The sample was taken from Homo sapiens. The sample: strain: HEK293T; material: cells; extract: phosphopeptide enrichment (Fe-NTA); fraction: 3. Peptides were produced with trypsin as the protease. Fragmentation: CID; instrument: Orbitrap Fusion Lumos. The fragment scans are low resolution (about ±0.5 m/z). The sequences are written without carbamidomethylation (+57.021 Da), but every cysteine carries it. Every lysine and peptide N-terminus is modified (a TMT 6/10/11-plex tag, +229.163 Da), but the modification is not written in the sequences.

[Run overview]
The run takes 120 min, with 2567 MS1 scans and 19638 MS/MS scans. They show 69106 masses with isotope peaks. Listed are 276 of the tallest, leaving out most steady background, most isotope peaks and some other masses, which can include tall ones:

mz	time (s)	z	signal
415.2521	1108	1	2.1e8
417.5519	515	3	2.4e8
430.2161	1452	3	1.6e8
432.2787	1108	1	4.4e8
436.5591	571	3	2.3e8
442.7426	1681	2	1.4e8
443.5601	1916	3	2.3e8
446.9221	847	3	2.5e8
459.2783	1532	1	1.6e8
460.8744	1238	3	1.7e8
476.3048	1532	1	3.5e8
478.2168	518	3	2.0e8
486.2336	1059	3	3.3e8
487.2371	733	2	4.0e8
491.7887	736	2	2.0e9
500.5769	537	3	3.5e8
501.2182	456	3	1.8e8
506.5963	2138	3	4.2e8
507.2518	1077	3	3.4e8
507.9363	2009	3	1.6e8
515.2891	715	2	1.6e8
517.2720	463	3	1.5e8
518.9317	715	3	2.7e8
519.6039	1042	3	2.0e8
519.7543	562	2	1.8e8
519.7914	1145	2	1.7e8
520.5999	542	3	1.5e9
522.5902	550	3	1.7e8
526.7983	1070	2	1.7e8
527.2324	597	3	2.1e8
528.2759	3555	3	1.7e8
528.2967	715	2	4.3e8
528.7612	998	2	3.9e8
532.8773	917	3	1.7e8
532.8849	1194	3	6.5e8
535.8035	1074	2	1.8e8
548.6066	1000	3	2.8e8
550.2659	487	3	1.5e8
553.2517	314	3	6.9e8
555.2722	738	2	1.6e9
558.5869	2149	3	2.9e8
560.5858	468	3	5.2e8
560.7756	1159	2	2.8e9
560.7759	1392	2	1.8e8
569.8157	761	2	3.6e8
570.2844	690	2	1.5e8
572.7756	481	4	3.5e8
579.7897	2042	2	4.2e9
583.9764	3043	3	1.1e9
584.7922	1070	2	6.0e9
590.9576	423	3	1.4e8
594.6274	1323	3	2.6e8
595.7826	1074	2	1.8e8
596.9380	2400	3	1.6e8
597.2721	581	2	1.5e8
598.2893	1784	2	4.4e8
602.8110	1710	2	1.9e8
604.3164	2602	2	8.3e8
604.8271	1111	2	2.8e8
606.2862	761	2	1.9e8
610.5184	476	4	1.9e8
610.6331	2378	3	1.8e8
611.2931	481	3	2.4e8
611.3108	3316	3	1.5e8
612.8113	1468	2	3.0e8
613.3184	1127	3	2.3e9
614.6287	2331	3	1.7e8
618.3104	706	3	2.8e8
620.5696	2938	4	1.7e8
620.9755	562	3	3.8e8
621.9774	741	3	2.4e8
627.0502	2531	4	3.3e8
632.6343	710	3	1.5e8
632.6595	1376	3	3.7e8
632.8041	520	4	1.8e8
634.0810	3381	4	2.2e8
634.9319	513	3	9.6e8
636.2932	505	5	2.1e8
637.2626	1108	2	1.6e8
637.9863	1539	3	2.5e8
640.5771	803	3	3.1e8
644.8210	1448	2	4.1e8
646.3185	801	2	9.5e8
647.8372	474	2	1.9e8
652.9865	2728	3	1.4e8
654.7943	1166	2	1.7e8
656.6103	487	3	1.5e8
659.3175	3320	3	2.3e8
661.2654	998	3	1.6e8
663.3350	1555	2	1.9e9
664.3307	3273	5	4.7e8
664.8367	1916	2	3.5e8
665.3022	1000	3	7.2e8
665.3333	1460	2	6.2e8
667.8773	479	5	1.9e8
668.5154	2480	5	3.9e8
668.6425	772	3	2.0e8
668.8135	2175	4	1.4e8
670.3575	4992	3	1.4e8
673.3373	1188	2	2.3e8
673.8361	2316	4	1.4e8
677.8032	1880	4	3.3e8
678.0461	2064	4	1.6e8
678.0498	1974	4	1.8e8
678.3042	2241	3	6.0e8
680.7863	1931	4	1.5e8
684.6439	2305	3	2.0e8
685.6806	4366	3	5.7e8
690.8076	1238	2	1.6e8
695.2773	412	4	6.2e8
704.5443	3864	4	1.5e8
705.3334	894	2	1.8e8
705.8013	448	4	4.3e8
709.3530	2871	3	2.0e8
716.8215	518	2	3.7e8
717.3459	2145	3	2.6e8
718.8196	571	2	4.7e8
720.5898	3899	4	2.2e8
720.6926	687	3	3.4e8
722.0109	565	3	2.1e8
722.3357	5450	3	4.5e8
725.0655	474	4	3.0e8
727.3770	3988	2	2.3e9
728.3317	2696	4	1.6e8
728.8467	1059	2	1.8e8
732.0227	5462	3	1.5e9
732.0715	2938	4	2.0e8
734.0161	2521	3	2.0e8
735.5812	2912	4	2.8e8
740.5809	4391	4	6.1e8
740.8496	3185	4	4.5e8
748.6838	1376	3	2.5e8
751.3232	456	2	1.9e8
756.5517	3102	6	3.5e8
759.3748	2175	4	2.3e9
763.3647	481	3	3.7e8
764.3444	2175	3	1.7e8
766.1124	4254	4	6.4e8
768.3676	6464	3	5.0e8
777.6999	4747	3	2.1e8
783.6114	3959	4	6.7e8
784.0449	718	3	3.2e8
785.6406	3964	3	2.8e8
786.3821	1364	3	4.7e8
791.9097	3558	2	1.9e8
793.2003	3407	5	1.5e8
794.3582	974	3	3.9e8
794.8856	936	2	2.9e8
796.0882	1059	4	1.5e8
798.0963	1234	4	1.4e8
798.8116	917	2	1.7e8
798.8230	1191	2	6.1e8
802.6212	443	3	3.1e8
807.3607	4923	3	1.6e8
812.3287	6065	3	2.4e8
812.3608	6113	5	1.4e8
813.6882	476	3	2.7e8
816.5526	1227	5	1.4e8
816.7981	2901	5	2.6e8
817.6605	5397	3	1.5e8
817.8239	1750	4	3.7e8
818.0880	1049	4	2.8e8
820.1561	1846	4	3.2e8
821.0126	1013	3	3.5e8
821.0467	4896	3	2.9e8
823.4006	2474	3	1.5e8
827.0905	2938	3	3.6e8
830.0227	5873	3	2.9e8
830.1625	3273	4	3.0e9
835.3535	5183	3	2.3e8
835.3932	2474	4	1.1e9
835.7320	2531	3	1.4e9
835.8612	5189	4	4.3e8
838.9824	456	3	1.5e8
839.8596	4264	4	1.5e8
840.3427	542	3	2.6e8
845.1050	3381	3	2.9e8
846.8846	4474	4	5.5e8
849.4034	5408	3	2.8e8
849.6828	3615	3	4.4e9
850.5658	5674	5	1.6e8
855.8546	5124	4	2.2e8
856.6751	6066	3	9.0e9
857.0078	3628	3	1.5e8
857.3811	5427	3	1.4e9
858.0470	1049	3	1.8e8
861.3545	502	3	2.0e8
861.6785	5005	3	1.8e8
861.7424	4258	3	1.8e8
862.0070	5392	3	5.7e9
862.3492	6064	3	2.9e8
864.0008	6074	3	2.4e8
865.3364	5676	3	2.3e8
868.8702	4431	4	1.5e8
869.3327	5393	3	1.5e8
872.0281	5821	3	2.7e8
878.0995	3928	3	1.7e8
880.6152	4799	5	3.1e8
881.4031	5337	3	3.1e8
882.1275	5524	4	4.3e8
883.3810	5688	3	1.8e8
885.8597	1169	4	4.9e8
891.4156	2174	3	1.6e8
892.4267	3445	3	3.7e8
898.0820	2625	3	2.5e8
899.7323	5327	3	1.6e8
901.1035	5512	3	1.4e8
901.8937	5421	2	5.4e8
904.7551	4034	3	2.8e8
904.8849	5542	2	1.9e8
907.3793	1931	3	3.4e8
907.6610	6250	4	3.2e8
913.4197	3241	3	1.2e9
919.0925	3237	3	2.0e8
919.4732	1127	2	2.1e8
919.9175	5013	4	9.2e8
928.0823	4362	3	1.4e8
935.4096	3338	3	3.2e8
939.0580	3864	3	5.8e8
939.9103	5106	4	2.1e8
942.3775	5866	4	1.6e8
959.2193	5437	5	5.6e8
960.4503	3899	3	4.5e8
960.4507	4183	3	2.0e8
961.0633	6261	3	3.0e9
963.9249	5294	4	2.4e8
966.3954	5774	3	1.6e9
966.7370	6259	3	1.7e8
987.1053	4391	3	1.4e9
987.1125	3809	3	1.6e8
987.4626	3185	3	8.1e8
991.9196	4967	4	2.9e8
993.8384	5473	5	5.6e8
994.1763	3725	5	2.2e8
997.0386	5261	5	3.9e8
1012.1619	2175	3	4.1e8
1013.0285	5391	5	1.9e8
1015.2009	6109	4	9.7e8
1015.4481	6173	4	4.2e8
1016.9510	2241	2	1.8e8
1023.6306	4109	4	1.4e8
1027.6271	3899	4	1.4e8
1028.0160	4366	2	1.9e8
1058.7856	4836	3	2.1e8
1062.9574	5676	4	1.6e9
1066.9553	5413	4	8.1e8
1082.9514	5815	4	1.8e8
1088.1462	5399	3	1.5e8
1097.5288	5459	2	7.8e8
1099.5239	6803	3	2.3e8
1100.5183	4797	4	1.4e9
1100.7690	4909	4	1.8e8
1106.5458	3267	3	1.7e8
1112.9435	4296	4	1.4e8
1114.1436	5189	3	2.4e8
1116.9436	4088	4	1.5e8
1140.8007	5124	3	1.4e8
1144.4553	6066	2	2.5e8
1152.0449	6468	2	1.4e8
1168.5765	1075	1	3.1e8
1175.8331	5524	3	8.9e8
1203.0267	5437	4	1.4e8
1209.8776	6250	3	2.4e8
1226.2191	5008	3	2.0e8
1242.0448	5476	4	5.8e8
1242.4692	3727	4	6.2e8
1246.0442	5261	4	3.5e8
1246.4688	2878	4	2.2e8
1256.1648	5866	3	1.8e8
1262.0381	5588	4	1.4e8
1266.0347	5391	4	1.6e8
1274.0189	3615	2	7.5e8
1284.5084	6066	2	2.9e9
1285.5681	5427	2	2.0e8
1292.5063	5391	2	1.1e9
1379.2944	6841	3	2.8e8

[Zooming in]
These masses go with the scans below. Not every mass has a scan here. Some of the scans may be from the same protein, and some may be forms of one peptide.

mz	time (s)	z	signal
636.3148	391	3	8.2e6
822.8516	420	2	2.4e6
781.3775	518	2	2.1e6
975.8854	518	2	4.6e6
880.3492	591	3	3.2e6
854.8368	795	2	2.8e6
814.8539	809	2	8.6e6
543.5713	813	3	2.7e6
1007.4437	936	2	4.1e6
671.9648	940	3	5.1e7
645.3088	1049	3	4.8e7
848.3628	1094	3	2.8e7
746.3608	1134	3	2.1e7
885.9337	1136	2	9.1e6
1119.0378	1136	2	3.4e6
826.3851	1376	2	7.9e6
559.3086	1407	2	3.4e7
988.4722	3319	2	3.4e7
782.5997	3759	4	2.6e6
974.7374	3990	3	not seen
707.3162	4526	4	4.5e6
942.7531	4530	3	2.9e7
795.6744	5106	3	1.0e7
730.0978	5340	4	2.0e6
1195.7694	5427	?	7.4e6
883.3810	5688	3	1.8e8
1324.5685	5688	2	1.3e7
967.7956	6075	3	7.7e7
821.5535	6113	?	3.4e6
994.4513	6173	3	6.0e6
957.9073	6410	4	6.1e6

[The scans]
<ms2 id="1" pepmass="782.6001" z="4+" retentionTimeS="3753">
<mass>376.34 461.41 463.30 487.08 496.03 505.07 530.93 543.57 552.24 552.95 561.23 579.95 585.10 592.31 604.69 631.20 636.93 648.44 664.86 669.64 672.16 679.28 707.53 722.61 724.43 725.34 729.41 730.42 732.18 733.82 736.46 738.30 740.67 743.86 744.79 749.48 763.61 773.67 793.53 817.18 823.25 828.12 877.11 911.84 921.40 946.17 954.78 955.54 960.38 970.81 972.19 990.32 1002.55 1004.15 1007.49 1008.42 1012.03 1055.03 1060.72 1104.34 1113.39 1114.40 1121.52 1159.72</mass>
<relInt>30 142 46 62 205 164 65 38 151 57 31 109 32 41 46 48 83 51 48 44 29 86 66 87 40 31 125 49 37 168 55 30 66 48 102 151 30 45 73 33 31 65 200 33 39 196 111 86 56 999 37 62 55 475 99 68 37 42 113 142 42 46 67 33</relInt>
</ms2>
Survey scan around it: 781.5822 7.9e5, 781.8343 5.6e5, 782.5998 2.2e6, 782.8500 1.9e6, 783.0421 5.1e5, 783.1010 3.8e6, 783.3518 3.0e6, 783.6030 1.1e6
Top hit: AGM[+15.9949]SSNQSISS[+79.9663]PVLDAVPRT[+79.9663]PS[+79.9663]RER
Conf.: very likely
Could also be: none close
Source protein: Serine/arginine repetitive matrix protein 2 (SRRM2, Q9UQ35)
Labelled peaks:
- 461.41: b7++
- 579.95: y8++
- 592.31: b4
- 679.28: b5
- 722.61: y11++
- 877.11: y14++
- 921.40: b7
- 960.38: y15++
- 1004.15: y16++
- 1055.03: y18-H3PO4++
- 1060.72: y17++
- 1104.34: y18++ or b9-NH3
- 1121.52: b9

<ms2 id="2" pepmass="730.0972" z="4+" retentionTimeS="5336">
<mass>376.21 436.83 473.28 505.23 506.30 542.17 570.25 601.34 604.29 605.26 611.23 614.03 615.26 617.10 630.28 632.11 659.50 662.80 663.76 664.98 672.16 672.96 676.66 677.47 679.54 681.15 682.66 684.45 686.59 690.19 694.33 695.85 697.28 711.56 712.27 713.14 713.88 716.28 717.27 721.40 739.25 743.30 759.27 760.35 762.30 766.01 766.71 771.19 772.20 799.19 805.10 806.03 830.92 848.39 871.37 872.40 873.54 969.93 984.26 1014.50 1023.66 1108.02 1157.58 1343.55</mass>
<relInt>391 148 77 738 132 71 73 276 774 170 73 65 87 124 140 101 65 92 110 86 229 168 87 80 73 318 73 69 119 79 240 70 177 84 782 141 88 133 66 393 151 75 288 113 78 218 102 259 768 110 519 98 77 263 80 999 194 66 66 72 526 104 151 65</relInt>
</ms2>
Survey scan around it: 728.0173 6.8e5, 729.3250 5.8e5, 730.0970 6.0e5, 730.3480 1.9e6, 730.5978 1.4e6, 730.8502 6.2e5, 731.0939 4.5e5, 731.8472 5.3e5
Top hit: EQNSALPTS[+79.9663]SQDEELM[+15.9949]EVVEK
Conf.: toss-up
Could also be: EQNSALPT[+79.9663]SSQDEELM[+15.9949]EVVEK (long shot); EQNSALPTSS[+79.9663]QDEELM[+15.9949]EVVEK (long shot)
Localization is not certain.
Source protein: Serine/arginine repetitive matrix protein 2 (SRRM2, Q9UQ35)
Labelled peaks, assuming the first:
- 376.21: y1
- 436.83: b6++
- 505.23: y2
- 506.30: y2 13C
- 570.25: b9-H3PO4++
- 601.34: b3
- 604.29: y3
- 605.26: y3 13C
- 611.23: y8++
- 614.03: b10-H3PO4++
- 662.80: b10++
- 759.27: b5
- 760.35: b5 13C
- 872.40: b6
- 873.54: b6 13C
- 969.93: b15++
- 1014.50: y15-H2O++
- 1023.66: y15++
- 1108.02: b17++
- 1157.58: b18++

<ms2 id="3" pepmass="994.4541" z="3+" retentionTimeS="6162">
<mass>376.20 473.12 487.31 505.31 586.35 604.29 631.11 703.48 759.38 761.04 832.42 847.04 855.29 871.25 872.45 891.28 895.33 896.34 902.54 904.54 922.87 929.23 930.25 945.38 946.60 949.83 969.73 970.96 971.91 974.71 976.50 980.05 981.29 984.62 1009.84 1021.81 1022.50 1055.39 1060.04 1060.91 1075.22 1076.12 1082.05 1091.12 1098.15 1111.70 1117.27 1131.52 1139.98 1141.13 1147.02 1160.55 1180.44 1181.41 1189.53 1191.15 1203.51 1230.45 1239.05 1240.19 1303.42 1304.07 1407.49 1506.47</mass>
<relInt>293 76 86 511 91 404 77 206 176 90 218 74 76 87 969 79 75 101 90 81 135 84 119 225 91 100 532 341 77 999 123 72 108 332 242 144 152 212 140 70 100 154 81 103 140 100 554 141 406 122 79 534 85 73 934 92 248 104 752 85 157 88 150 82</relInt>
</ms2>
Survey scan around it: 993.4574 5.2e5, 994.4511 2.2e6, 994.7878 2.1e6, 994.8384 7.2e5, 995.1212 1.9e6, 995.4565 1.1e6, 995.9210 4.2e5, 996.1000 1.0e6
Top hit: EQNSALPTS[+79.9663]S[+79.9663]QDEELMEVVEK
Conf.: toss-up
Could also be: EQNSALPT[+79.9663]SS[+79.9663]QDEELMEVVEK (long shot); EQNSALPT[+79.9663]S[+79.9663]SQDEELMEVVEK (long shot)
Localization is not certain.
Source protein: Serine/arginine repetitive matrix protein 2 (SRRM2, Q9UQ35)
Labelled peaks, assuming the first:
- 376.20: y1
- 487.31: b2 or y2-H2O
- 505.31: y2
- 586.35: y3-H2O
- 604.29: y3
- 703.48: y4
- 759.38: b5
- 832.42: y5
- 855.29: b6-NH3
- 872.45: b6
- 904.54: b14-H3PO4++
- 969.73: b7
- 1009.84: b15++
- 1055.39: y15++
- 1091.12: b17-H3PO4++
- 1139.98: b17++
- 1180.44: b18-H2O++
- 1189.53: b18++
- 1191.15: y18++
- 1239.05: b19++

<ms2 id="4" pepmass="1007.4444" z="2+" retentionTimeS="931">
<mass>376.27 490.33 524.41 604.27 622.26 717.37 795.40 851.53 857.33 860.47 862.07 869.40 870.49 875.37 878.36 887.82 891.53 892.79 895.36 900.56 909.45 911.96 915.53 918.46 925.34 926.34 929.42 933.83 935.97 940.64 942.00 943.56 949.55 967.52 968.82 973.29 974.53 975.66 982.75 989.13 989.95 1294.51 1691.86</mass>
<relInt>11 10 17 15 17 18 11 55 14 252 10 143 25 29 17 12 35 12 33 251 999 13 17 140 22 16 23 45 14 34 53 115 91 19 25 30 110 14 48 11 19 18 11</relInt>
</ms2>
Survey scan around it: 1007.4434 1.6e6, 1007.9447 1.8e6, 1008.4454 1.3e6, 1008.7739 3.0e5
Top hit: S[+79.9663]RS[+79.9663]PSS[+79.9663]PELNNK
Conf.: likely
Could also be: S[+79.9663]RS[+79.9663]PS[+79.9663]SPELNNK (long shot); SRS[+79.9663]PS[+79.9663]S[+79.9663]PELNNK (long shot)
Localization is not certain.
Source protein: Serine/arginine repetitive matrix protein 2 (SRRM2, Q9UQ35)
Labelled peaks, assuming the first:
- 376.27: y1
- 490.33: y2
- 604.27: y3
- 622.26: b3-H3PO4
- 717.37: y4
- 925.34: y6-H2O
- 926.34: y6-H2O 13C
- 943.56: y6
- 973.29: b6-H3PO4

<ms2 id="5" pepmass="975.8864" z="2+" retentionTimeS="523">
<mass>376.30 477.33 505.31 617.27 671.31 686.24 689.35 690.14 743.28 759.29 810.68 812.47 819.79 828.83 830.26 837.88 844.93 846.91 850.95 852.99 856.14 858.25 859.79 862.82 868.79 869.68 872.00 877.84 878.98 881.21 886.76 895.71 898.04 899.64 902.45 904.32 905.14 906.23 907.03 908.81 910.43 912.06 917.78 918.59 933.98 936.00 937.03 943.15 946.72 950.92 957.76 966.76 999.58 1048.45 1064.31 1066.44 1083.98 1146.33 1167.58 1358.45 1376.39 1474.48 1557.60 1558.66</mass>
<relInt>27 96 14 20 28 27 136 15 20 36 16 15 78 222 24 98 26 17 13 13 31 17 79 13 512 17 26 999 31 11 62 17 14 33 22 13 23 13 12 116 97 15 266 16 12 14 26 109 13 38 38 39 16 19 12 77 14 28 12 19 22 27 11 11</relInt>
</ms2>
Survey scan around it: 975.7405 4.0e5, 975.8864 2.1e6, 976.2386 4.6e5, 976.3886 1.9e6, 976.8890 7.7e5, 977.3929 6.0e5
Top hit: YSHS[+79.9663]GS[+79.9663]SS[+79.9663]PDTK
Conf.: toss-up
Could also be: YSHS[+79.9663]GSS[+79.9663]S[+79.9663]PDTK (long shot); YS[+79.9663]HSGS[+79.9663]SS[+79.9663]PDTK (long shot)
Localization is not certain.
Source protein: Serine/arginine repetitive matrix protein 2 (SRRM2, Q9UQ35)
Labelled peaks, assuming the first:
- 376.30: y1
- 477.33: y2
- 617.27: b3
- 671.31: y4-H2O
- 686.24: b4-H3PO4
- 689.35: y4
- 743.28: b5-H3PO4
- 856.14: y5
- 910.43: b6-H3PO4
- 943.15: y6
- 966.76: p-H2O++
- 1376.39: b10-H3PO4
- 1474.48: b10

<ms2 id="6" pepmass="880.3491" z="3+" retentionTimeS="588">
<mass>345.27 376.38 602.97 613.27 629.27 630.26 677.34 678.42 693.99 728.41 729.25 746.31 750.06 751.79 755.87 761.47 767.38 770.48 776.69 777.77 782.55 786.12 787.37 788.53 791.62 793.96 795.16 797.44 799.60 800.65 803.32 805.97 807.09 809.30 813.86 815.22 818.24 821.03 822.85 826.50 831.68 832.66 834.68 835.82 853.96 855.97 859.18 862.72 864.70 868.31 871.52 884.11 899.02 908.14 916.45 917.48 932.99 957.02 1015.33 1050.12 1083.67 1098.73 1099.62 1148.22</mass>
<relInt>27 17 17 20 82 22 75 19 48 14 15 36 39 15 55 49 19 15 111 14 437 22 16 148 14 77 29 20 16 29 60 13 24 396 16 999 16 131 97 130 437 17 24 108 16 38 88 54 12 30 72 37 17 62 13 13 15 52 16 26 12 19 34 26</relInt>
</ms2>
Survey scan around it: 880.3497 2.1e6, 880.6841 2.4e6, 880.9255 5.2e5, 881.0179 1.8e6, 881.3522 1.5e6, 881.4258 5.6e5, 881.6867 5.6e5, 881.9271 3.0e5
Top hit: DGSGT[+79.9663]PSRHS[+79.9663]LS[+79.9663]GSS[+79.9663]PGM[+15.9949]K
Conf.: long shot
Could also be: DGS[+79.9663]GTPSRHS[+79.9663]LS[+79.9663]GSS[+79.9663]PGM[+15.9949]K (long shot); DGSGTPS[+79.9663]RHS[+79.9663]LS[+79.9663]GSS[+79.9663]PGM[+15.9949]K (long shot); DGSGT[+79.9663]PS[+79.9663]RHSLS[+79.9663]GSS[+79.9663]PGM[+15.9949]K (long shot)
Localization is not certain.
Source protein: Serine/arginine repetitive matrix protein 2 (SRRM2, Q9UQ35), if the peptide is right
Labelled peaks, assuming the first:
- 345.27: b1
- 629.27: b5-H3PO4
- 630.26: b5-H3PO4 13C
- 677.34: y4
- 678.42: y4 13C
- 693.99: b11-H3PO4++
- 746.31: y5-H3PO4
- 826.50: b12++
- 855.97: y12-H2O++
- 859.18: y13-H3PO4++
- 957.02: y14++
- 1148.22: y18++

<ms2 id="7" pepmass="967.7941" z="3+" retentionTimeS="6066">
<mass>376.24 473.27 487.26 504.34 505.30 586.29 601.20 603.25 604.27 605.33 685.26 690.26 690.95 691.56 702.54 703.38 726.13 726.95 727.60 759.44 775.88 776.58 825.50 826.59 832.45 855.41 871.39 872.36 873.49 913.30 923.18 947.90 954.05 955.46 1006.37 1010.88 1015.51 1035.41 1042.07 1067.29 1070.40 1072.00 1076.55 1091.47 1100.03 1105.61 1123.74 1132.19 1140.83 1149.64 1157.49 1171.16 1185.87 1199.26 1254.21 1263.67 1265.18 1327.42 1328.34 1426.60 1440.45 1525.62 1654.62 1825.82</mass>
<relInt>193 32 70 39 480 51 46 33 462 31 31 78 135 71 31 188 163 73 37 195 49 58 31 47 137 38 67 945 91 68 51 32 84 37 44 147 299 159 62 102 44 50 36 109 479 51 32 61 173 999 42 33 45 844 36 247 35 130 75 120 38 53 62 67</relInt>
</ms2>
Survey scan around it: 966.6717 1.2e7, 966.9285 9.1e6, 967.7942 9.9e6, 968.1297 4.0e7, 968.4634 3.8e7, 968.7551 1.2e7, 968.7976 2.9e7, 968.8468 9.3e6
Top hit: EQNSALPTSS[+79.9663]QDEELMEVVEK
Conf.: likely
Could also be: EQNSALPTS[+79.9663]SQDEELMEVVEK (long shot)
Localization is not certain.
Source protein: Serine/arginine repetitive matrix protein 2 (SRRM2, Q9UQ35)
Labelled peaks, assuming the first:
- 376.24: y1
- 505.30: y2
- 586.29: y3-H2O
- 601.20: b3
- 603.25: y8++
- 604.27: y3
- 605.33: y3 13C
- 703.38: y4
- 759.44: b5
- 832.45: y5
- 855.41: b6-NH3
- 872.36: b6
- 873.49: b6 13C
- 913.30: b14++
- 1015.51: y15++
- 1035.41: b16++
- 1070.40: b8
- 1072.00: y16++
- 1076.55: y7
- 1100.03: b17++
- 1140.83: b18-H2O++ or b18-NH3++
- 1149.64: b18++
- 1157.49: b9
- 1199.26: b19++
- 1263.67: b20++
- 1825.82: b14

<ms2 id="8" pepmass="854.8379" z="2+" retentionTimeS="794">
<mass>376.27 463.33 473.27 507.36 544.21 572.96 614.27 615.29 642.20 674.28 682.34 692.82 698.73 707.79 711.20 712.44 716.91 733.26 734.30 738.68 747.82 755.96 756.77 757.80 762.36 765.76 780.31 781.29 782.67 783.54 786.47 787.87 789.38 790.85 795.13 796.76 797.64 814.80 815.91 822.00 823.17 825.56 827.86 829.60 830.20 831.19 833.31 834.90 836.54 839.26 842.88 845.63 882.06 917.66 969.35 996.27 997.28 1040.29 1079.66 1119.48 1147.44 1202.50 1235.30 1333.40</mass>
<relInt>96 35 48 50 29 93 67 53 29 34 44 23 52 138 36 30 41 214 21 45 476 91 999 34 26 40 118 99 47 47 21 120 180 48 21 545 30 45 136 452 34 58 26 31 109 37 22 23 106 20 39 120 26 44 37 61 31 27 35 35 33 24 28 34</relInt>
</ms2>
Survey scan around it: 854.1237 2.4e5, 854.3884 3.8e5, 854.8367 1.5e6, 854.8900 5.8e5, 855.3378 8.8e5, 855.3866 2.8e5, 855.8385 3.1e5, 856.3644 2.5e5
Top hit: S[+79.9663]SSAS[+79.9663]S[+79.9663]PEMK
Conf.: long shot
Could also be: SSS[+79.9663]AS[+79.9663]S[+79.9663]PEMK (long shot); SS[+79.9663]SAS[+79.9663]S[+79.9663]PEMK (long shot)
Localization is not certain.
Source protein: Serine/arginine repetitive matrix protein 2 (SRRM2, Q9UQ35)
Labelled peaks, assuming the first:
- 376.27: y1
- 473.27: b3-H3PO4
- 507.36: y2
- 544.21: b4-H3PO4
- 614.27: a4
- 642.20: b4
- 711.20: b5-H3PO4
- 733.26: y4
- 734.30: y4 13C
- 845.63: p-H2O++
- 969.35: y6-H3PO4
- 1202.50: b8
- 1235.30: b9-H3PO4
- 1333.40: b9

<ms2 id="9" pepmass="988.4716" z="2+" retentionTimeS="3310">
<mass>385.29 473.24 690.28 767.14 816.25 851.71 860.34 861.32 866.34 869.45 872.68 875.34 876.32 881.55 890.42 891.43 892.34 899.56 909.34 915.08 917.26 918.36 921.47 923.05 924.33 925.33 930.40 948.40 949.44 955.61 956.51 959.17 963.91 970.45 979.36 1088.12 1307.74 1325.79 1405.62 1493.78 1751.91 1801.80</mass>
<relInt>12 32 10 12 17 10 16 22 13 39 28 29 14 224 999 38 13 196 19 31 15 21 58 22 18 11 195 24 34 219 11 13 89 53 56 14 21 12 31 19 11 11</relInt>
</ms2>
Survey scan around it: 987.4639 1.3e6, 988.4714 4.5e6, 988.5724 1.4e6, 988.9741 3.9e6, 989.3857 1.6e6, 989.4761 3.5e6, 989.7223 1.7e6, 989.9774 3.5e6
Top hit: SSS[+79.9663]PVTELASRS[+79.9663]PIR
Conf.: long shot
Could also be: SSS[+79.9663]PVT[+79.9663]ELASRSPIR (long shot); S[+79.9663]SSPVTELASRS[+79.9663]PIR (long shot); SS[+79.9663]SPVTELASRS[+79.9663]PIR (long shot)
Localization is not certain.
Source protein: Serine/arginine repetitive matrix protein 2 (SRRM2, Q9UQ35), if the peptide is right
Labelled peaks, assuming the first:
- 385.29: y3
- 473.24: b3-H3PO4
- 881.55: y8-H3PO4
- 899.56: b7-H3PO4
- 1307.74: y12-H3PO4
- 1405.62: y12
- 1493.78: b12-H3PO4
- 1801.80: b14

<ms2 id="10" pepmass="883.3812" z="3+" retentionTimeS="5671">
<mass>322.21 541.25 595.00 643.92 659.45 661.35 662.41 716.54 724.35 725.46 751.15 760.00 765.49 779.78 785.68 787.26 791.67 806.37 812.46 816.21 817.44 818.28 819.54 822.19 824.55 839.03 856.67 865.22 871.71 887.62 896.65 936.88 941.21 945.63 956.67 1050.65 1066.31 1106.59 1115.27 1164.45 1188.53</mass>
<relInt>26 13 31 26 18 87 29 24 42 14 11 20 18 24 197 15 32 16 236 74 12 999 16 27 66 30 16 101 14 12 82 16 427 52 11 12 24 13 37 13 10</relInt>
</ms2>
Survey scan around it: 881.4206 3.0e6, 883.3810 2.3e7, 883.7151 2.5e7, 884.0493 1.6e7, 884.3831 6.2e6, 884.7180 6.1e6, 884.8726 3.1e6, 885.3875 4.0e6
Top hit: ELS[+79.9663]NS[+79.9663]PLRENSFGS[+79.9663]PLEFR
Conf.: very likely
Could also be: ELS[+79.9663]NS[+79.9663]PLRENS[+79.9663]FGSPLEFR (long shot)
Localization is not certain.
Source protein: Serine/arginine repetitive matrix protein 2 (SRRM2, Q9UQ35)
Labelled peaks, assuming the first:
- 322.21: y2
- 595.00: b8-H3PO4++
- 643.92: b8++
- 661.35: y5
- 662.41: y5 13C
- 716.54: b10-H3PO4++
- 822.19: b5-H3PO4
- 865.22: y14++
- 945.63: b14-H3PO4++
- 1115.27: b17-H3PO4++

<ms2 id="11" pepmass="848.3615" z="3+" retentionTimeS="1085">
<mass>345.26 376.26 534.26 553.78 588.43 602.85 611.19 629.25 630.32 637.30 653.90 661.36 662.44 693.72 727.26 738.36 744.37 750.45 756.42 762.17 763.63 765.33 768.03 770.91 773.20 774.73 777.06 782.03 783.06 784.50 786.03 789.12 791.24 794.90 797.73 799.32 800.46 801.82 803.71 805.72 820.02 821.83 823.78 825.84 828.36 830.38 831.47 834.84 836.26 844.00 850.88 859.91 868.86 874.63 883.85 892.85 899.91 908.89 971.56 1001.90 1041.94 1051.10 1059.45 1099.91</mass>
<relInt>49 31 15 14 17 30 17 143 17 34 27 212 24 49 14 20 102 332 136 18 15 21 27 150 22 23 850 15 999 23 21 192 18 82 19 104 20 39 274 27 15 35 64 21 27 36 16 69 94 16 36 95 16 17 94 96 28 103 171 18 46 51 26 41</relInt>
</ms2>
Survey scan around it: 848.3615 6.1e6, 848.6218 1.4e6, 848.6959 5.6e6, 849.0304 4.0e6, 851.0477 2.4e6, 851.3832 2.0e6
Top hit: DGSGT[+79.9663]PSRHS[+79.9663]LSGSS[+79.9663]PGMK
Conf.: toss-up
Could also be: DGS[+79.9663]GTPSRHS[+79.9663]LSGSS[+79.9663]PGMK (long shot); DGSGTPS[+79.9663]RHS[+79.9663]LSGSS[+79.9663]PGMK (long shot)
Localization is not certain.
Source protein: Serine/arginine repetitive matrix protein 2 (SRRM2, Q9UQ35), if the peptide is right
Labelled peaks, assuming the first:
- 345.26: b1
- 376.26: y1
- 602.85: b9++
- 629.25: b5-H3PO4
- 630.32: b5-H3PO4 13C
- 637.30: b10-H3PO4++
- 661.36: y4
- 662.44: y4 13C
- 693.72: b11-H3PO4++
- 768.03: y12-H3PO4++
- 828.36: y5
- 859.91: y14-H3PO4++
- 892.85: b15-H3PO4++
- 908.89: y14++
- 1051.10: y18-H3PO4++
- 1059.45: y8
- 1099.91: y18++

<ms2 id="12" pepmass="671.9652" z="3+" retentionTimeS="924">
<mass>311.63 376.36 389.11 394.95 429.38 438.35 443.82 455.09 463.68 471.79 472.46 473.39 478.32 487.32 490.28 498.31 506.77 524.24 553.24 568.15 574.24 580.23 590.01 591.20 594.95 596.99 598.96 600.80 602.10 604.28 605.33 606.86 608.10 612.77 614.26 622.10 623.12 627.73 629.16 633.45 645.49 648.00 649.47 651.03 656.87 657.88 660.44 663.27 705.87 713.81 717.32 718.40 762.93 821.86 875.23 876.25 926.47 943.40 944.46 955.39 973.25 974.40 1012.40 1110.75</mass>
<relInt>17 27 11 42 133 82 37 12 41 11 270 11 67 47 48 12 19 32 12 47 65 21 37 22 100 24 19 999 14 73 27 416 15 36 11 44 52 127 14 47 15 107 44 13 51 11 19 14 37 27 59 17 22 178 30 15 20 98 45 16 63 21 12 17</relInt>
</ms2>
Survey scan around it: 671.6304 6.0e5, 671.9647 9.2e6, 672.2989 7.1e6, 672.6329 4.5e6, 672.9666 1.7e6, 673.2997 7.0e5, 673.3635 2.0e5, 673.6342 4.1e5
Top hit: S[+79.9663]RS[+79.9663]PSS[+79.9663]PELNNK
Conf.: very likely
Could also be: S[+79.9663]RS[+79.9663]PS[+79.9663]SPELNNK (long shot)
Localization is not certain.
Source protein: Serine/arginine repetitive matrix protein 2 (SRRM2, Q9UQ35)
Labelled peaks, assuming the first:
- 376.36: y1
- 472.46: y6++
- 487.32: b6-H3PO4++
- 490.28: y2
- 604.28: y3
- 605.33: y3 13C
- 622.10: b3-H3PO4
- 648.00: y9++
- 656.87: b9-H3PO4++
- 705.87: b9++
- 713.81: b10-H3PO4++
- 717.32: y4
- 718.40: y4 13C
- 762.93: b10++
- 943.40: y6
- 944.46: y6 13C
- 973.25: b6-H3PO4
- 974.40: b6-H3PO4 13C

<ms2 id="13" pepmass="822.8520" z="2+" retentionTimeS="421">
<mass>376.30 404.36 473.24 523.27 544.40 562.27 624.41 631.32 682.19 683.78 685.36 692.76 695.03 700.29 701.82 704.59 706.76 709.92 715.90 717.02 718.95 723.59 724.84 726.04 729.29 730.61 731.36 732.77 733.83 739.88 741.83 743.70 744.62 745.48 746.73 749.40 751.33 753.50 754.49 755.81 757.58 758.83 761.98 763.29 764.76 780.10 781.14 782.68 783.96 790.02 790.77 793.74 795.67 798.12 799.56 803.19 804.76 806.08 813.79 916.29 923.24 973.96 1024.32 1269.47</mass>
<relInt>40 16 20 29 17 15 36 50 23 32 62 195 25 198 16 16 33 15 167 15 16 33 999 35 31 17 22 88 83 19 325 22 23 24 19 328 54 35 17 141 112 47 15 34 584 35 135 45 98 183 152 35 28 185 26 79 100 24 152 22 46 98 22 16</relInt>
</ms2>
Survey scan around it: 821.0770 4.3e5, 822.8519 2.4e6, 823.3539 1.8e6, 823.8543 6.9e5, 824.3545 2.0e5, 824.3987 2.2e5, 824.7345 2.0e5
Top hit: SSSAS[+79.9663]S[+79.9663]PEM[+15.9949]K
Conf.: likely
Could also be: SSS[+79.9663]ASS[+79.9663]PEM[+15.9949]K (long shot)
Localization is not certain.
Source protein: Serine/arginine repetitive matrix protein 2 (SRRM2, Q9UQ35), if the peptide is right
Labelled peaks, assuming the first:
- 473.24: b3-H2O
- 523.27: y2
- 631.32: b5-H3PO4
- 729.29: b5
- 731.36: y4-H2O
- 749.40: y4
- 798.12: b6-H3PO4
- 813.79: p-H2O++
- 916.29: y5
- 1024.32: b8-H3PO4
- 1269.47: b9

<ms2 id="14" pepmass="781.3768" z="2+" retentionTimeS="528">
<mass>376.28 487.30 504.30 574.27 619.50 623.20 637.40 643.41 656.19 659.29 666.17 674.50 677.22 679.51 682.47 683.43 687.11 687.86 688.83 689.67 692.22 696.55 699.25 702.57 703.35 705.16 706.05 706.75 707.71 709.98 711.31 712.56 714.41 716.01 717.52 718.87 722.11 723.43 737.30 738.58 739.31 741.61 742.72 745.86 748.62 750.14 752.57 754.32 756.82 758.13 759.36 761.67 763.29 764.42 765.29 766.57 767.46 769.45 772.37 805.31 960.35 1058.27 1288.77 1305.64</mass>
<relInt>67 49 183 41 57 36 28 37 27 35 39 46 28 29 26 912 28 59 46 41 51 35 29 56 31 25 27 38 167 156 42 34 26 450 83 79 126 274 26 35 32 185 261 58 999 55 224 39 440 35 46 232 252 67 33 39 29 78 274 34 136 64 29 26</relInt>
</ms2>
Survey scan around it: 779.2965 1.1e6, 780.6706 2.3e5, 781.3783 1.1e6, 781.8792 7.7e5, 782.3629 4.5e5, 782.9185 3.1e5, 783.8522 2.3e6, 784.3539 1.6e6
Top hit: SGS[+79.9663]ESSVDQK
Conf.: toss-up
Could also be: SGSES[+79.9663]SVDQK (long shot); SGSESS[+79.9663]VDQK (long shot); S[+79.9663]GSESSVDQK (long shot)
Localization is not certain.
Source protein: Serine/arginine repetitive matrix protein 2 (SRRM2, Q9UQ35)
Labelled peaks, assuming the first:
- 376.28: y1
- 487.30: y2-NH3
- 504.30: y2
- 619.50: y3
- 659.29: b5-H3PO4
- 739.31: b5-H2O
- 772.37: p-H2O++
- 805.31: y5
- 960.35: b8-H3PO4
- 1058.27: b8

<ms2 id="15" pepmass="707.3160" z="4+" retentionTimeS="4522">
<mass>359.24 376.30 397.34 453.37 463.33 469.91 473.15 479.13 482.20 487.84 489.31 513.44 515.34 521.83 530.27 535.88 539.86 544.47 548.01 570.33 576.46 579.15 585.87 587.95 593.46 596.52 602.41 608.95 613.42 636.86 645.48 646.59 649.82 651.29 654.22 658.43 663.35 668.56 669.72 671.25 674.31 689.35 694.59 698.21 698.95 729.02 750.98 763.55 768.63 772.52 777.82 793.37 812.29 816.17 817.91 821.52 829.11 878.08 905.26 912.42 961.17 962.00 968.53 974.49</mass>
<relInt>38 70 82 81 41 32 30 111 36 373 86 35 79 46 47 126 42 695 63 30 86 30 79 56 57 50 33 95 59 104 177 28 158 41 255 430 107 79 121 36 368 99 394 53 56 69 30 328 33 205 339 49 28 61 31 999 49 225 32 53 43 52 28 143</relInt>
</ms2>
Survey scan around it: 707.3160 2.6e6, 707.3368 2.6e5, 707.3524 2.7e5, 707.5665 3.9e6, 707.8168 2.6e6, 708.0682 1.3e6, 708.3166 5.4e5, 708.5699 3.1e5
Top hit: AGMSSNQS[+79.9663]ISS[+79.9663]PVLDAVPRT[+79.9663]PSR
Conf.: likely
Could also be: AGMSSNQS[+79.9663]ISS[+79.9663]PVLDAVPRTPS[+79.9663]R (long shot)
Localization is not certain.
Source protein: Serine/arginine repetitive matrix protein 2 (SRRM2, Q9UQ35)
Labelled peaks, assuming the first:
- 359.24: y3
- 397.34: y6++
- 453.37: b7++
- 489.31: b3
- 576.46: b4
- 636.86: y11-H2O++ or b10++
- 645.48: b5-H2O or y12-H3PO4++
- 663.35: b5
- 694.59: y12++
- 729.02: y13-H3PO4++
- 772.52: y14-H3PO4++
- 777.82: y13++
- 793.37: y6
- 821.52: y14++
- 829.11: y15-H3PO4++
- 878.08: y15++
- 974.49: b8-H3PO4

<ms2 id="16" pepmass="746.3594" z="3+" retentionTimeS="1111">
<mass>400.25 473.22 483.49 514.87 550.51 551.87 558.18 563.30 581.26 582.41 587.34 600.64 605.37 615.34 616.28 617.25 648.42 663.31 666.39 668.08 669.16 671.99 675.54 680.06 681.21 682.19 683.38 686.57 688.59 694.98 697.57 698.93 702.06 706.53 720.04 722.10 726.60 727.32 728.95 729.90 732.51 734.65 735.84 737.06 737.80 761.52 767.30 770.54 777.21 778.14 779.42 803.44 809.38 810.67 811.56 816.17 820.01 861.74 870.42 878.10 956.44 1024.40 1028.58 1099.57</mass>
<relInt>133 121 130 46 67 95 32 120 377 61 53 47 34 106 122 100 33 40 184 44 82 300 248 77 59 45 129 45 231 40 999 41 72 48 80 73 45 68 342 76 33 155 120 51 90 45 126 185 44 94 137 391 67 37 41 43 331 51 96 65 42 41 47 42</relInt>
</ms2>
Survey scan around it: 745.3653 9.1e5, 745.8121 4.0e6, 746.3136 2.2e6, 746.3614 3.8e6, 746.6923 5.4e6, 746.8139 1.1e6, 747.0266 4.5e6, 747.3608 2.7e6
Top hit: QGSITSPQANEQSVT[+79.9663]PQR
Conf.: very likely
Could also be: none close
Source protein: Serine/arginine repetitive matrix protein 2 (SRRM2, Q9UQ35)
Labelled peaks:
- 400.25: y3
- 563.30: y4-H2O
- 581.26: y4
- 605.37: y10++
- 615.34: b4
- 669.16: y11++ or y12-H3PO4++
- 671.99: b11++
- 761.52: y13++
- 767.30: y6
- 770.54: b13-H2O++
- 779.42: b13++
- 803.44: b6
- 820.01: b14-H2O++
- 870.42: b15-H3PO4++
- 1024.40: y8
- 1028.58: b8
- 1099.57: b9

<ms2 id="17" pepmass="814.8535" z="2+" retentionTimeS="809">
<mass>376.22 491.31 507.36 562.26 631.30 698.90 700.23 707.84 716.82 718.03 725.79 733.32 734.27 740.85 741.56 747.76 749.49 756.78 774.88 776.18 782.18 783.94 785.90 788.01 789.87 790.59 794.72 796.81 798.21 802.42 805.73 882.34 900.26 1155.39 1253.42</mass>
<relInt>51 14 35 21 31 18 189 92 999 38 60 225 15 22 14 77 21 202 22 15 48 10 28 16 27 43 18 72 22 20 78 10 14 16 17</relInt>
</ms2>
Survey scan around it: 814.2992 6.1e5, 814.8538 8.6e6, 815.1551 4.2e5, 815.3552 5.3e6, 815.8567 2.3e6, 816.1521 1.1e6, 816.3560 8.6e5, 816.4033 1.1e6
Top hit: SSSAS[+79.9663]S[+79.9663]PEMK
Conf.: very likely
Could also be: none close
Source protein: Serine/arginine repetitive matrix protein 2 (SRRM2, Q9UQ35)
Labelled peaks:
- 507.36: y2
- 562.26: b4
- 631.30: b5-H3PO4
- 733.32: y4
- 734.27: y4 13C
- 798.21: b6-H3PO4
- 802.42: y5-H3PO4
- 805.73: p-H2O++
- 1155.39: b9-H3PO4
- 1253.42: b9

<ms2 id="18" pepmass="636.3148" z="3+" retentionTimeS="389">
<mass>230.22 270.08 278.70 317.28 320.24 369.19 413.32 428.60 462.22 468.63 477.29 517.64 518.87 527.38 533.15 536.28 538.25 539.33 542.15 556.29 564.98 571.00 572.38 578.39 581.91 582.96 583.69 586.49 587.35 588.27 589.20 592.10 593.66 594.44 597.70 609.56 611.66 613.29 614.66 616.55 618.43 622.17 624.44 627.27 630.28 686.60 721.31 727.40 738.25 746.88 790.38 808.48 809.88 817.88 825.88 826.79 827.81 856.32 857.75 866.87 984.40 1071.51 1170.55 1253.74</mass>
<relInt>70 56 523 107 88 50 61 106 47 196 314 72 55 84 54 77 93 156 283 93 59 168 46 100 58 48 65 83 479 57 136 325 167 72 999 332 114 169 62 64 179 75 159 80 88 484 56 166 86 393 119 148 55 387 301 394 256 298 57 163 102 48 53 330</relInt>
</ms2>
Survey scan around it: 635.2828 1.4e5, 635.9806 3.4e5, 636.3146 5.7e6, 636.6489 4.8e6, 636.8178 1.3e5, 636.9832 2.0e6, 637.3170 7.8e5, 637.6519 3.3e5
Top hit: SPQANEQSVT[+79.9663]PQRR
Conf.: near certain
Could also be: none close
Source protein: Serine/arginine repetitive matrix protein 2 (SRRM2, Q9UQ35)
Labelled peaks:
- 230.22: y3++
- 278.70: y4++
- 317.28: b1
- 320.24: y5-H3PO4++
- 369.19: y5++
- 413.32: y7-H3PO4++
- 462.22: y7++
- 477.29: y8-H3PO4++
- 527.38: b8-H2O++
- 536.28: b8++
- 538.25: y4-H2O
- 539.33: y4-NH3
- 542.15: b3
- 556.29: y4
- 581.91: y9-H2O++
- 613.29: b4
- 627.27: b10-H3PO4++
- 630.28: p-H2O+++
- 727.40: b5
- 738.25: y6-H3PO4 or y12-H2O++
- 746.88: y13-H3PO4++ or y12++
- 817.88: b13-H3PO4++
- 856.32: b6
- 866.87: b13++
- 984.40: b7
- 1071.51: b8
- 1170.55: b9

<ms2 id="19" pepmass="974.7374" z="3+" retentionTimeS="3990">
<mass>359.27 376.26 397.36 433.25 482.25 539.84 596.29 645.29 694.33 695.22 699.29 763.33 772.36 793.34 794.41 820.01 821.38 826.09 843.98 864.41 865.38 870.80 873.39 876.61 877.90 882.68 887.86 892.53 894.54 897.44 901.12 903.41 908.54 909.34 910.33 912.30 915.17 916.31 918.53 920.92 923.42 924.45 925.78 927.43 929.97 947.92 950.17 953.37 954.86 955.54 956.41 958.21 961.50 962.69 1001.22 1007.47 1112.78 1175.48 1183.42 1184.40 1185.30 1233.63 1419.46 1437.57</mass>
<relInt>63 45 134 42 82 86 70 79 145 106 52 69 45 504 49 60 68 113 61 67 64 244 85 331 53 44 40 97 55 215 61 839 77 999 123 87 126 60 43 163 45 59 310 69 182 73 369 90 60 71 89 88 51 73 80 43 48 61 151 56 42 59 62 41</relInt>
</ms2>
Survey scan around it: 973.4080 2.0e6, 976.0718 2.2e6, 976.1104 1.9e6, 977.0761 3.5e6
Top hit: AGM[+15.9949]S[+79.9663]SNQS[+79.9663]ISS[+79.9663]PVLDAVPRT[+79.9663]PSR
Conf.: long shot
Could also be: AGM[+15.9949]SS[+79.9663]NQS[+79.9663]ISS[+79.9663]PVLDAVPRT[+79.9663]PSR (long shot); AGM[+15.9949]S[+79.9663]SNQS[+79.9663]ISS[+79.9663]PVLDAVPRTPS[+79.9663]R (long shot); AGM[+15.9949]SS[+79.9663]NQS[+79.9663]ISS[+79.9663]PVLDAVPRTPS[+79.9663]R (long shot)
Localization is not certain.
Source protein: Serine/arginine repetitive matrix protein 2 (SRRM2, Q9UQ35), if the peptide is right
Labelled peaks, assuming the first:
- 359.27: y3
- 397.36: y6++
- 433.25: y8-H3PO4++
- 482.25: y8++
- 539.84: y9++
- 694.33: y12++
- 772.36: y14-H3PO4++
- 793.34: y6
- 821.38: y14++
- 873.39: b6
- 877.90: y15++
- 892.53: y7
- 903.41: b7-H3PO4
- 912.30: y16-H3PO4++
- 961.50: y16++
- 1001.22: b7
- 1233.63: b20-H3PO4++
- 1437.57: b11-H3PO4

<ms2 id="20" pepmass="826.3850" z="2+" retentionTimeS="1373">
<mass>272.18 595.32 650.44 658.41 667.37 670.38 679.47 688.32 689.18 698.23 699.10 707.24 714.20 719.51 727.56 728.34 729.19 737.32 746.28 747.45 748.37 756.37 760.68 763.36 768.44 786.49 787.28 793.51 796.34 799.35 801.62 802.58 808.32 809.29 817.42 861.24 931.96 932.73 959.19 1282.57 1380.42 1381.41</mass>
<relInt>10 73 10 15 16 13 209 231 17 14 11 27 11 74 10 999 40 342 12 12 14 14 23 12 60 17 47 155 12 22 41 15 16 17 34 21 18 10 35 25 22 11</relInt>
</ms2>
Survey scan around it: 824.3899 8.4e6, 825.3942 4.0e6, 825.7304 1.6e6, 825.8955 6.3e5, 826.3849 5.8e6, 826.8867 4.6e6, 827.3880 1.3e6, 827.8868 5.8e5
Top hit: S[+79.9663]RS[+79.9663]RT[+79.9663]PLLPR
Conf.: toss-up
Could also be: none close
Source protein: Serine/arginine repetitive matrix protein 2 (SRRM2, Q9UQ35), if the peptide is right
Labelled peaks:
- 272.18: y2
- 595.32: y5
- 817.42: p-H2O++
- 959.19: b5-H3PO4
- 1282.57: b8-H3PO4
- 1380.42: b8
- 1381.41: b8 13C

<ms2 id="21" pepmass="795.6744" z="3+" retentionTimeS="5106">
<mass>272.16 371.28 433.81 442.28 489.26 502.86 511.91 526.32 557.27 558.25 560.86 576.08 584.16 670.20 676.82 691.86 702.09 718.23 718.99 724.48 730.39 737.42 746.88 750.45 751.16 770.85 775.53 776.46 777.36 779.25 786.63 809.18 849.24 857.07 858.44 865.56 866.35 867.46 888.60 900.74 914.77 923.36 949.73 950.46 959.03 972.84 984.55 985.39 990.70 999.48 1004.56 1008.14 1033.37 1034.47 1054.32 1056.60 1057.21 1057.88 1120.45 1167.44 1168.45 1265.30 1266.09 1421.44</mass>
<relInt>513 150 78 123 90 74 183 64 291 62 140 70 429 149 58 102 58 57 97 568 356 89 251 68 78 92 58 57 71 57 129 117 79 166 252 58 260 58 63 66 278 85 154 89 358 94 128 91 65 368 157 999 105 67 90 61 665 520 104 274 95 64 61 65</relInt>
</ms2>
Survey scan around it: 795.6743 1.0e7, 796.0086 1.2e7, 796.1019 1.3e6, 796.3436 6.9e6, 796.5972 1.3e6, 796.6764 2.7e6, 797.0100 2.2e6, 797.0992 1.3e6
Top hit: AGMSS[+79.9663]NQS[+79.9663]ISS[+79.9663]PVLDAVPR
Conf.: likely
Could also be: AGMS[+79.9663]SNQS[+79.9663]ISS[+79.9663]PVLDAVPR (long shot); AGMS[+79.9663]S[+79.9663]NQSISS[+79.9663]PVLDAVPR (long shot)
Localization is not certain.
Source protein: Serine/arginine repetitive matrix protein 2 (SRRM2, Q9UQ35)
Labelled peaks, assuming the first:
- 272.16: y2
- 371.28: y3
- 433.81: y8++
- 442.28: y4
- 489.26: b3
- 511.91: y10-H3PO4++
- 557.27: y5
- 560.86: y10++
- 576.08: b4
- 584.16: b9-H3PO4++
- 670.20: y6
- 676.82: b10++
- 691.86: y12-H2O++
- 809.18: b12++ or b13-H3PO4++
- 858.44: b13++
- 866.35: y8
- 867.46: y8 13C
- 914.77: b14++
- 923.36: b15-H3PO4++
- 959.03: b16-H3PO4++
- 972.84: b15++
- 1008.14: b16++
- 1033.37: y9
- 1034.47: y9 13C
- 1054.32: b8-H3PO4
- 1057.88: b17++
- 1120.45: y10
- 1167.44: b9-H3PO4
- 1168.45: b9-H3PO4 13C
- 1265.30: b9
- 1421.44: b11-H3PO4

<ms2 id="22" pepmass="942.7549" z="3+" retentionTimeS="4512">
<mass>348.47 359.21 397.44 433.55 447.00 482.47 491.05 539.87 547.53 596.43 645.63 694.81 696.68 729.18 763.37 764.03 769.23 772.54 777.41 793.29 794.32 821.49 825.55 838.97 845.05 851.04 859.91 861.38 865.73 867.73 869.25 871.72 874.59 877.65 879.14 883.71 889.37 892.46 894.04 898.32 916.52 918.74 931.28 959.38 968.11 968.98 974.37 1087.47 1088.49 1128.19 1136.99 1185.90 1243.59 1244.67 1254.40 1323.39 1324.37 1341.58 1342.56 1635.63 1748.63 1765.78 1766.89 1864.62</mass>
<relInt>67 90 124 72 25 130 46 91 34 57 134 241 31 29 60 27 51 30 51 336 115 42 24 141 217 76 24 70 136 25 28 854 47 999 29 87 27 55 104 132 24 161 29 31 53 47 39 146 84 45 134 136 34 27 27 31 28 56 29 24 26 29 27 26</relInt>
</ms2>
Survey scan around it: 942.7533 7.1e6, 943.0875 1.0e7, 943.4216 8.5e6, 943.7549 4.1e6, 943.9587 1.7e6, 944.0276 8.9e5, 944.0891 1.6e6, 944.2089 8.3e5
Top hit: AGMSSNQS[+79.9663]ISS[+79.9663]PVLDAVPRT[+79.9663]PSR
Conf.: toss-up
Could also be: AGMSSNQSIS[+79.9663]S[+79.9663]PVLDAVPRT[+79.9663]PSR (long shot); AGMS[+79.9663]SNQSISS[+79.9663]PVLDAVPRT[+79.9663]PSR (long shot); AGMSS[+79.9663]NQSISS[+79.9663]PVLDAVPRT[+79.9663]PSR (long shot)
Localization is not certain.
Source protein: Serine/arginine repetitive matrix protein 2 (SRRM2, Q9UQ35), if the peptide is right
Labelled peaks, assuming the first:
- 359.21: y3
- 397.44: y6++
- 433.55: y8-H3PO4++
- 482.47: y8++
- 491.05: y9-H3PO4++
- 539.87: y9++
- 547.53: y10-H3PO4++
- 596.43: y10++
- 645.63: y12-H3PO4++ or y11++
- 694.81: y12++
- 729.18: y13-H3PO4++
- 772.54: y14-H3PO4++
- 777.41: b6
- 793.29: y6
- 794.32: y6 13C
- 821.49: y14++
- 865.73: b14-H2O++ or y8-H3PO4
- 877.65: y15++
- 883.71: b15-H3PO4++
- 892.46: y7
- 918.74: b16-H3PO4++
- 968.11: b16++
- 974.37: b8-H3PO4
- 1087.47: b9-H3PO4
- 1088.49: b9-H3PO4 13C
- 1185.90: b20-H3PO4++ or y21-H3PO4++
- 1341.58: b11-H3PO4
- 1342.56: b11-H3PO4 13C
- 1635.63: b13
- 1748.63: b14
- 1765.78: b15-H3PO4
- 1766.89: b15-H3PO4 13C

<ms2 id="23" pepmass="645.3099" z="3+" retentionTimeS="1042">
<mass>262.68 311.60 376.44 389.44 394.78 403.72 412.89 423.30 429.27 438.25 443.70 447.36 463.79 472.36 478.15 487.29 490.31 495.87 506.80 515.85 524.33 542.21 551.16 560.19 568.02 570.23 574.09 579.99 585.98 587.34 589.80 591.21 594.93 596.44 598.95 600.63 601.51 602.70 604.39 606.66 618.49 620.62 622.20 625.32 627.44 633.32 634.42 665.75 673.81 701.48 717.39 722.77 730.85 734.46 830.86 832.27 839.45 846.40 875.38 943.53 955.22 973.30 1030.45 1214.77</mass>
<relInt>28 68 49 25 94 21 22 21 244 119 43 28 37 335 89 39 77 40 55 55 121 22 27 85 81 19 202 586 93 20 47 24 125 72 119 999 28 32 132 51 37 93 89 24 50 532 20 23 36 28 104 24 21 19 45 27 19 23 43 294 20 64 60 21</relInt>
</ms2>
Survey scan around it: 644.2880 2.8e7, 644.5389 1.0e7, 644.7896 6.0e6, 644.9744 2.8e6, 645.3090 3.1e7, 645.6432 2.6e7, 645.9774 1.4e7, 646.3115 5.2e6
Compared with scan 12, the neutral mass is about 79.97 Da lighter. The peaks in common include that scan's y2, y3, y4, y6 and y6++. Moved by the same mass, divided by the ion's charge: that scan's b9++ to 665.75, b10++ to 722.77.
Top hit: S[+79.9663]RS[+79.9663]PSSPELNNK
Conf.: very likely
Could also be: none close
Source protein: Serine/arginine repetitive matrix protein 2 (SRRM2, Q9UQ35)
Labelled peaks:
- 311.60: b3-H3PO4++
- 403.72: b5-H3PO4++
- 447.36: b6-H3PO4++
- 472.36: y6++
- 490.31: y2
- 495.87: b7-H3PO4++
- 515.85: y7++
- 560.19: b8-H3PO4++
- 598.95: y9-H2O++
- 600.63: b8-H2O++ or b8-NH3++
- 604.39: y3
- 622.20: b3-H3PO4
- 665.75: b9++
- 673.81: b10-H3PO4++
- 717.39: y4
- 722.77: b10++
- 730.85: b11-H3PO4++
- 846.40: y5
- 943.53: y6
- 1214.77: y9

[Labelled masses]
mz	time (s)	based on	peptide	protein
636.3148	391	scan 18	SPQANEQSVT[+79.9663]PQRR	SRRM2
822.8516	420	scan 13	SSSAS[+79.9663]S[+79.9663]PEM[+15.9949]K (uncertain)	SRRM2, if the peptide is right
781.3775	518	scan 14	SGS[+79.9663]ESSVDQK (site uncertain)	SRRM2
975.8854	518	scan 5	YSHS[+79.9663]GS[+79.9663]SS[+79.9663]PDTK (site uncertain)	SRRM2
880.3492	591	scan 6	DGSGT[+79.9663]PSRHS[+79.9663]LS[+79.9663]GSS[+79.9663]PGM[+15.9949]K (only a guess)	SRRM2, if the peptide is right
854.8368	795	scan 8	S[+79.9663]SSAS[+79.9663]S[+79.9663]PEMK (site uncertain)	SRRM2
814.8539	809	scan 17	SSSAS[+79.9663]S[+79.9663]PEMK	SRRM2
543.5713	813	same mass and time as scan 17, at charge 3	SSSAS[+79.9663]S[+79.9663]PEMK	SRRM2
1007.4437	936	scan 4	S[+79.9663]RS[+79.9663]PSS[+79.9663]PELNNK (site uncertain)	SRRM2
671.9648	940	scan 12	S[+79.9663]RS[+79.9663]PSS[+79.9663]PELNNK (site uncertain)	SRRM2
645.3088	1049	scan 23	S[+79.9663]RS[+79.9663]PSSPELNNK	SRRM2
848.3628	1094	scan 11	DGSGT[+79.9663]PSRHS[+79.9663]LSGSS[+79.9663]PGMK (uncertain)	SRRM2, if the peptide is right
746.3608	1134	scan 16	QGSITSPQANEQSVT[+79.9663]PQR	SRRM2
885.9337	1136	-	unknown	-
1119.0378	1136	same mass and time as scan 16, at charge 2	QGSITSPQANEQSVT[+79.9663]PQR	SRRM2
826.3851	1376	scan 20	S[+79.9663]RS[+79.9663]RT[+79.9663]PLLPR (only a guess)	SRRM2, if the peptide is right
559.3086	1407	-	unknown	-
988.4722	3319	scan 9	SSS[+79.9663]PVTELASRS[+79.9663]PIR (only a guess)	SRRM2, if the peptide is right
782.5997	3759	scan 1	AGM[+15.9949]SSNQSISS[+79.9663]PVLDAVPRT[+79.9663]PS[+79.9663]RER	SRRM2
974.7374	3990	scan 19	AGM[+15.9949]S[+79.9663]SNQS[+79.9663]ISS[+79.9663]PVLDAVPRT[+79.9663]PSR (only a guess)	SRRM2, if the peptide is right
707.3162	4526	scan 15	AGMSSNQS[+79.9663]ISS[+79.9663]PVLDAVPRT[+79.9663]PSR (site uncertain)	SRRM2
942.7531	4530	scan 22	AGMSSNQS[+79.9663]ISS[+79.9663]PVLDAVPRT[+79.9663]PSR (only a guess)	SRRM2, if the peptide is right
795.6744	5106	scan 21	AGMSS[+79.9663]NQS[+79.9663]ISS[+79.9663]PVLDAVPR (site uncertain)	SRRM2
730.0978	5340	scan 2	EQNSALPTS[+79.9663]SQDEELM[+15.9949]EVVEK (site uncertain)	SRRM2
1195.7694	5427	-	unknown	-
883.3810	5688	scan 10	ELS[+79.9663]NS[+79.9663]PLRENSFGS[+79.9663]PLEFR (site uncertain)	SRRM2
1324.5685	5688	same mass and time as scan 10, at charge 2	ELS[+79.9663]NS[+79.9663]PLRENSFGS[+79.9663]PLEFR (site uncertain)	SRRM2
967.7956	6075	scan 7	EQNSALPTSS[+79.9663]QDEELMEVVEK (site uncertain)	SRRM2
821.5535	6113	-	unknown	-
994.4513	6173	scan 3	EQNSALPTS[+79.9663]S[+79.9663]QDEELMEVVEK (site uncertain)	SRRM2
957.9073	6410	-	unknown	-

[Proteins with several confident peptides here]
- Scans 1, 2, 3, 4, 5, 7, 8, 10, 12, 14, 15, 16, 17, 18, 21 and 23: 11 peptides of Serine/arginine repetitive matrix protein 2 (SRRM2, Q9UQ35). These scans cover residues 852-870, 967-978, 1224-1244, 1316-1334, 1394-1428, 1497-1508 and 1517-1526 of its 2752 residues. Scans 6, 9, 11, 13, 19, 20 and 22 may belong here too.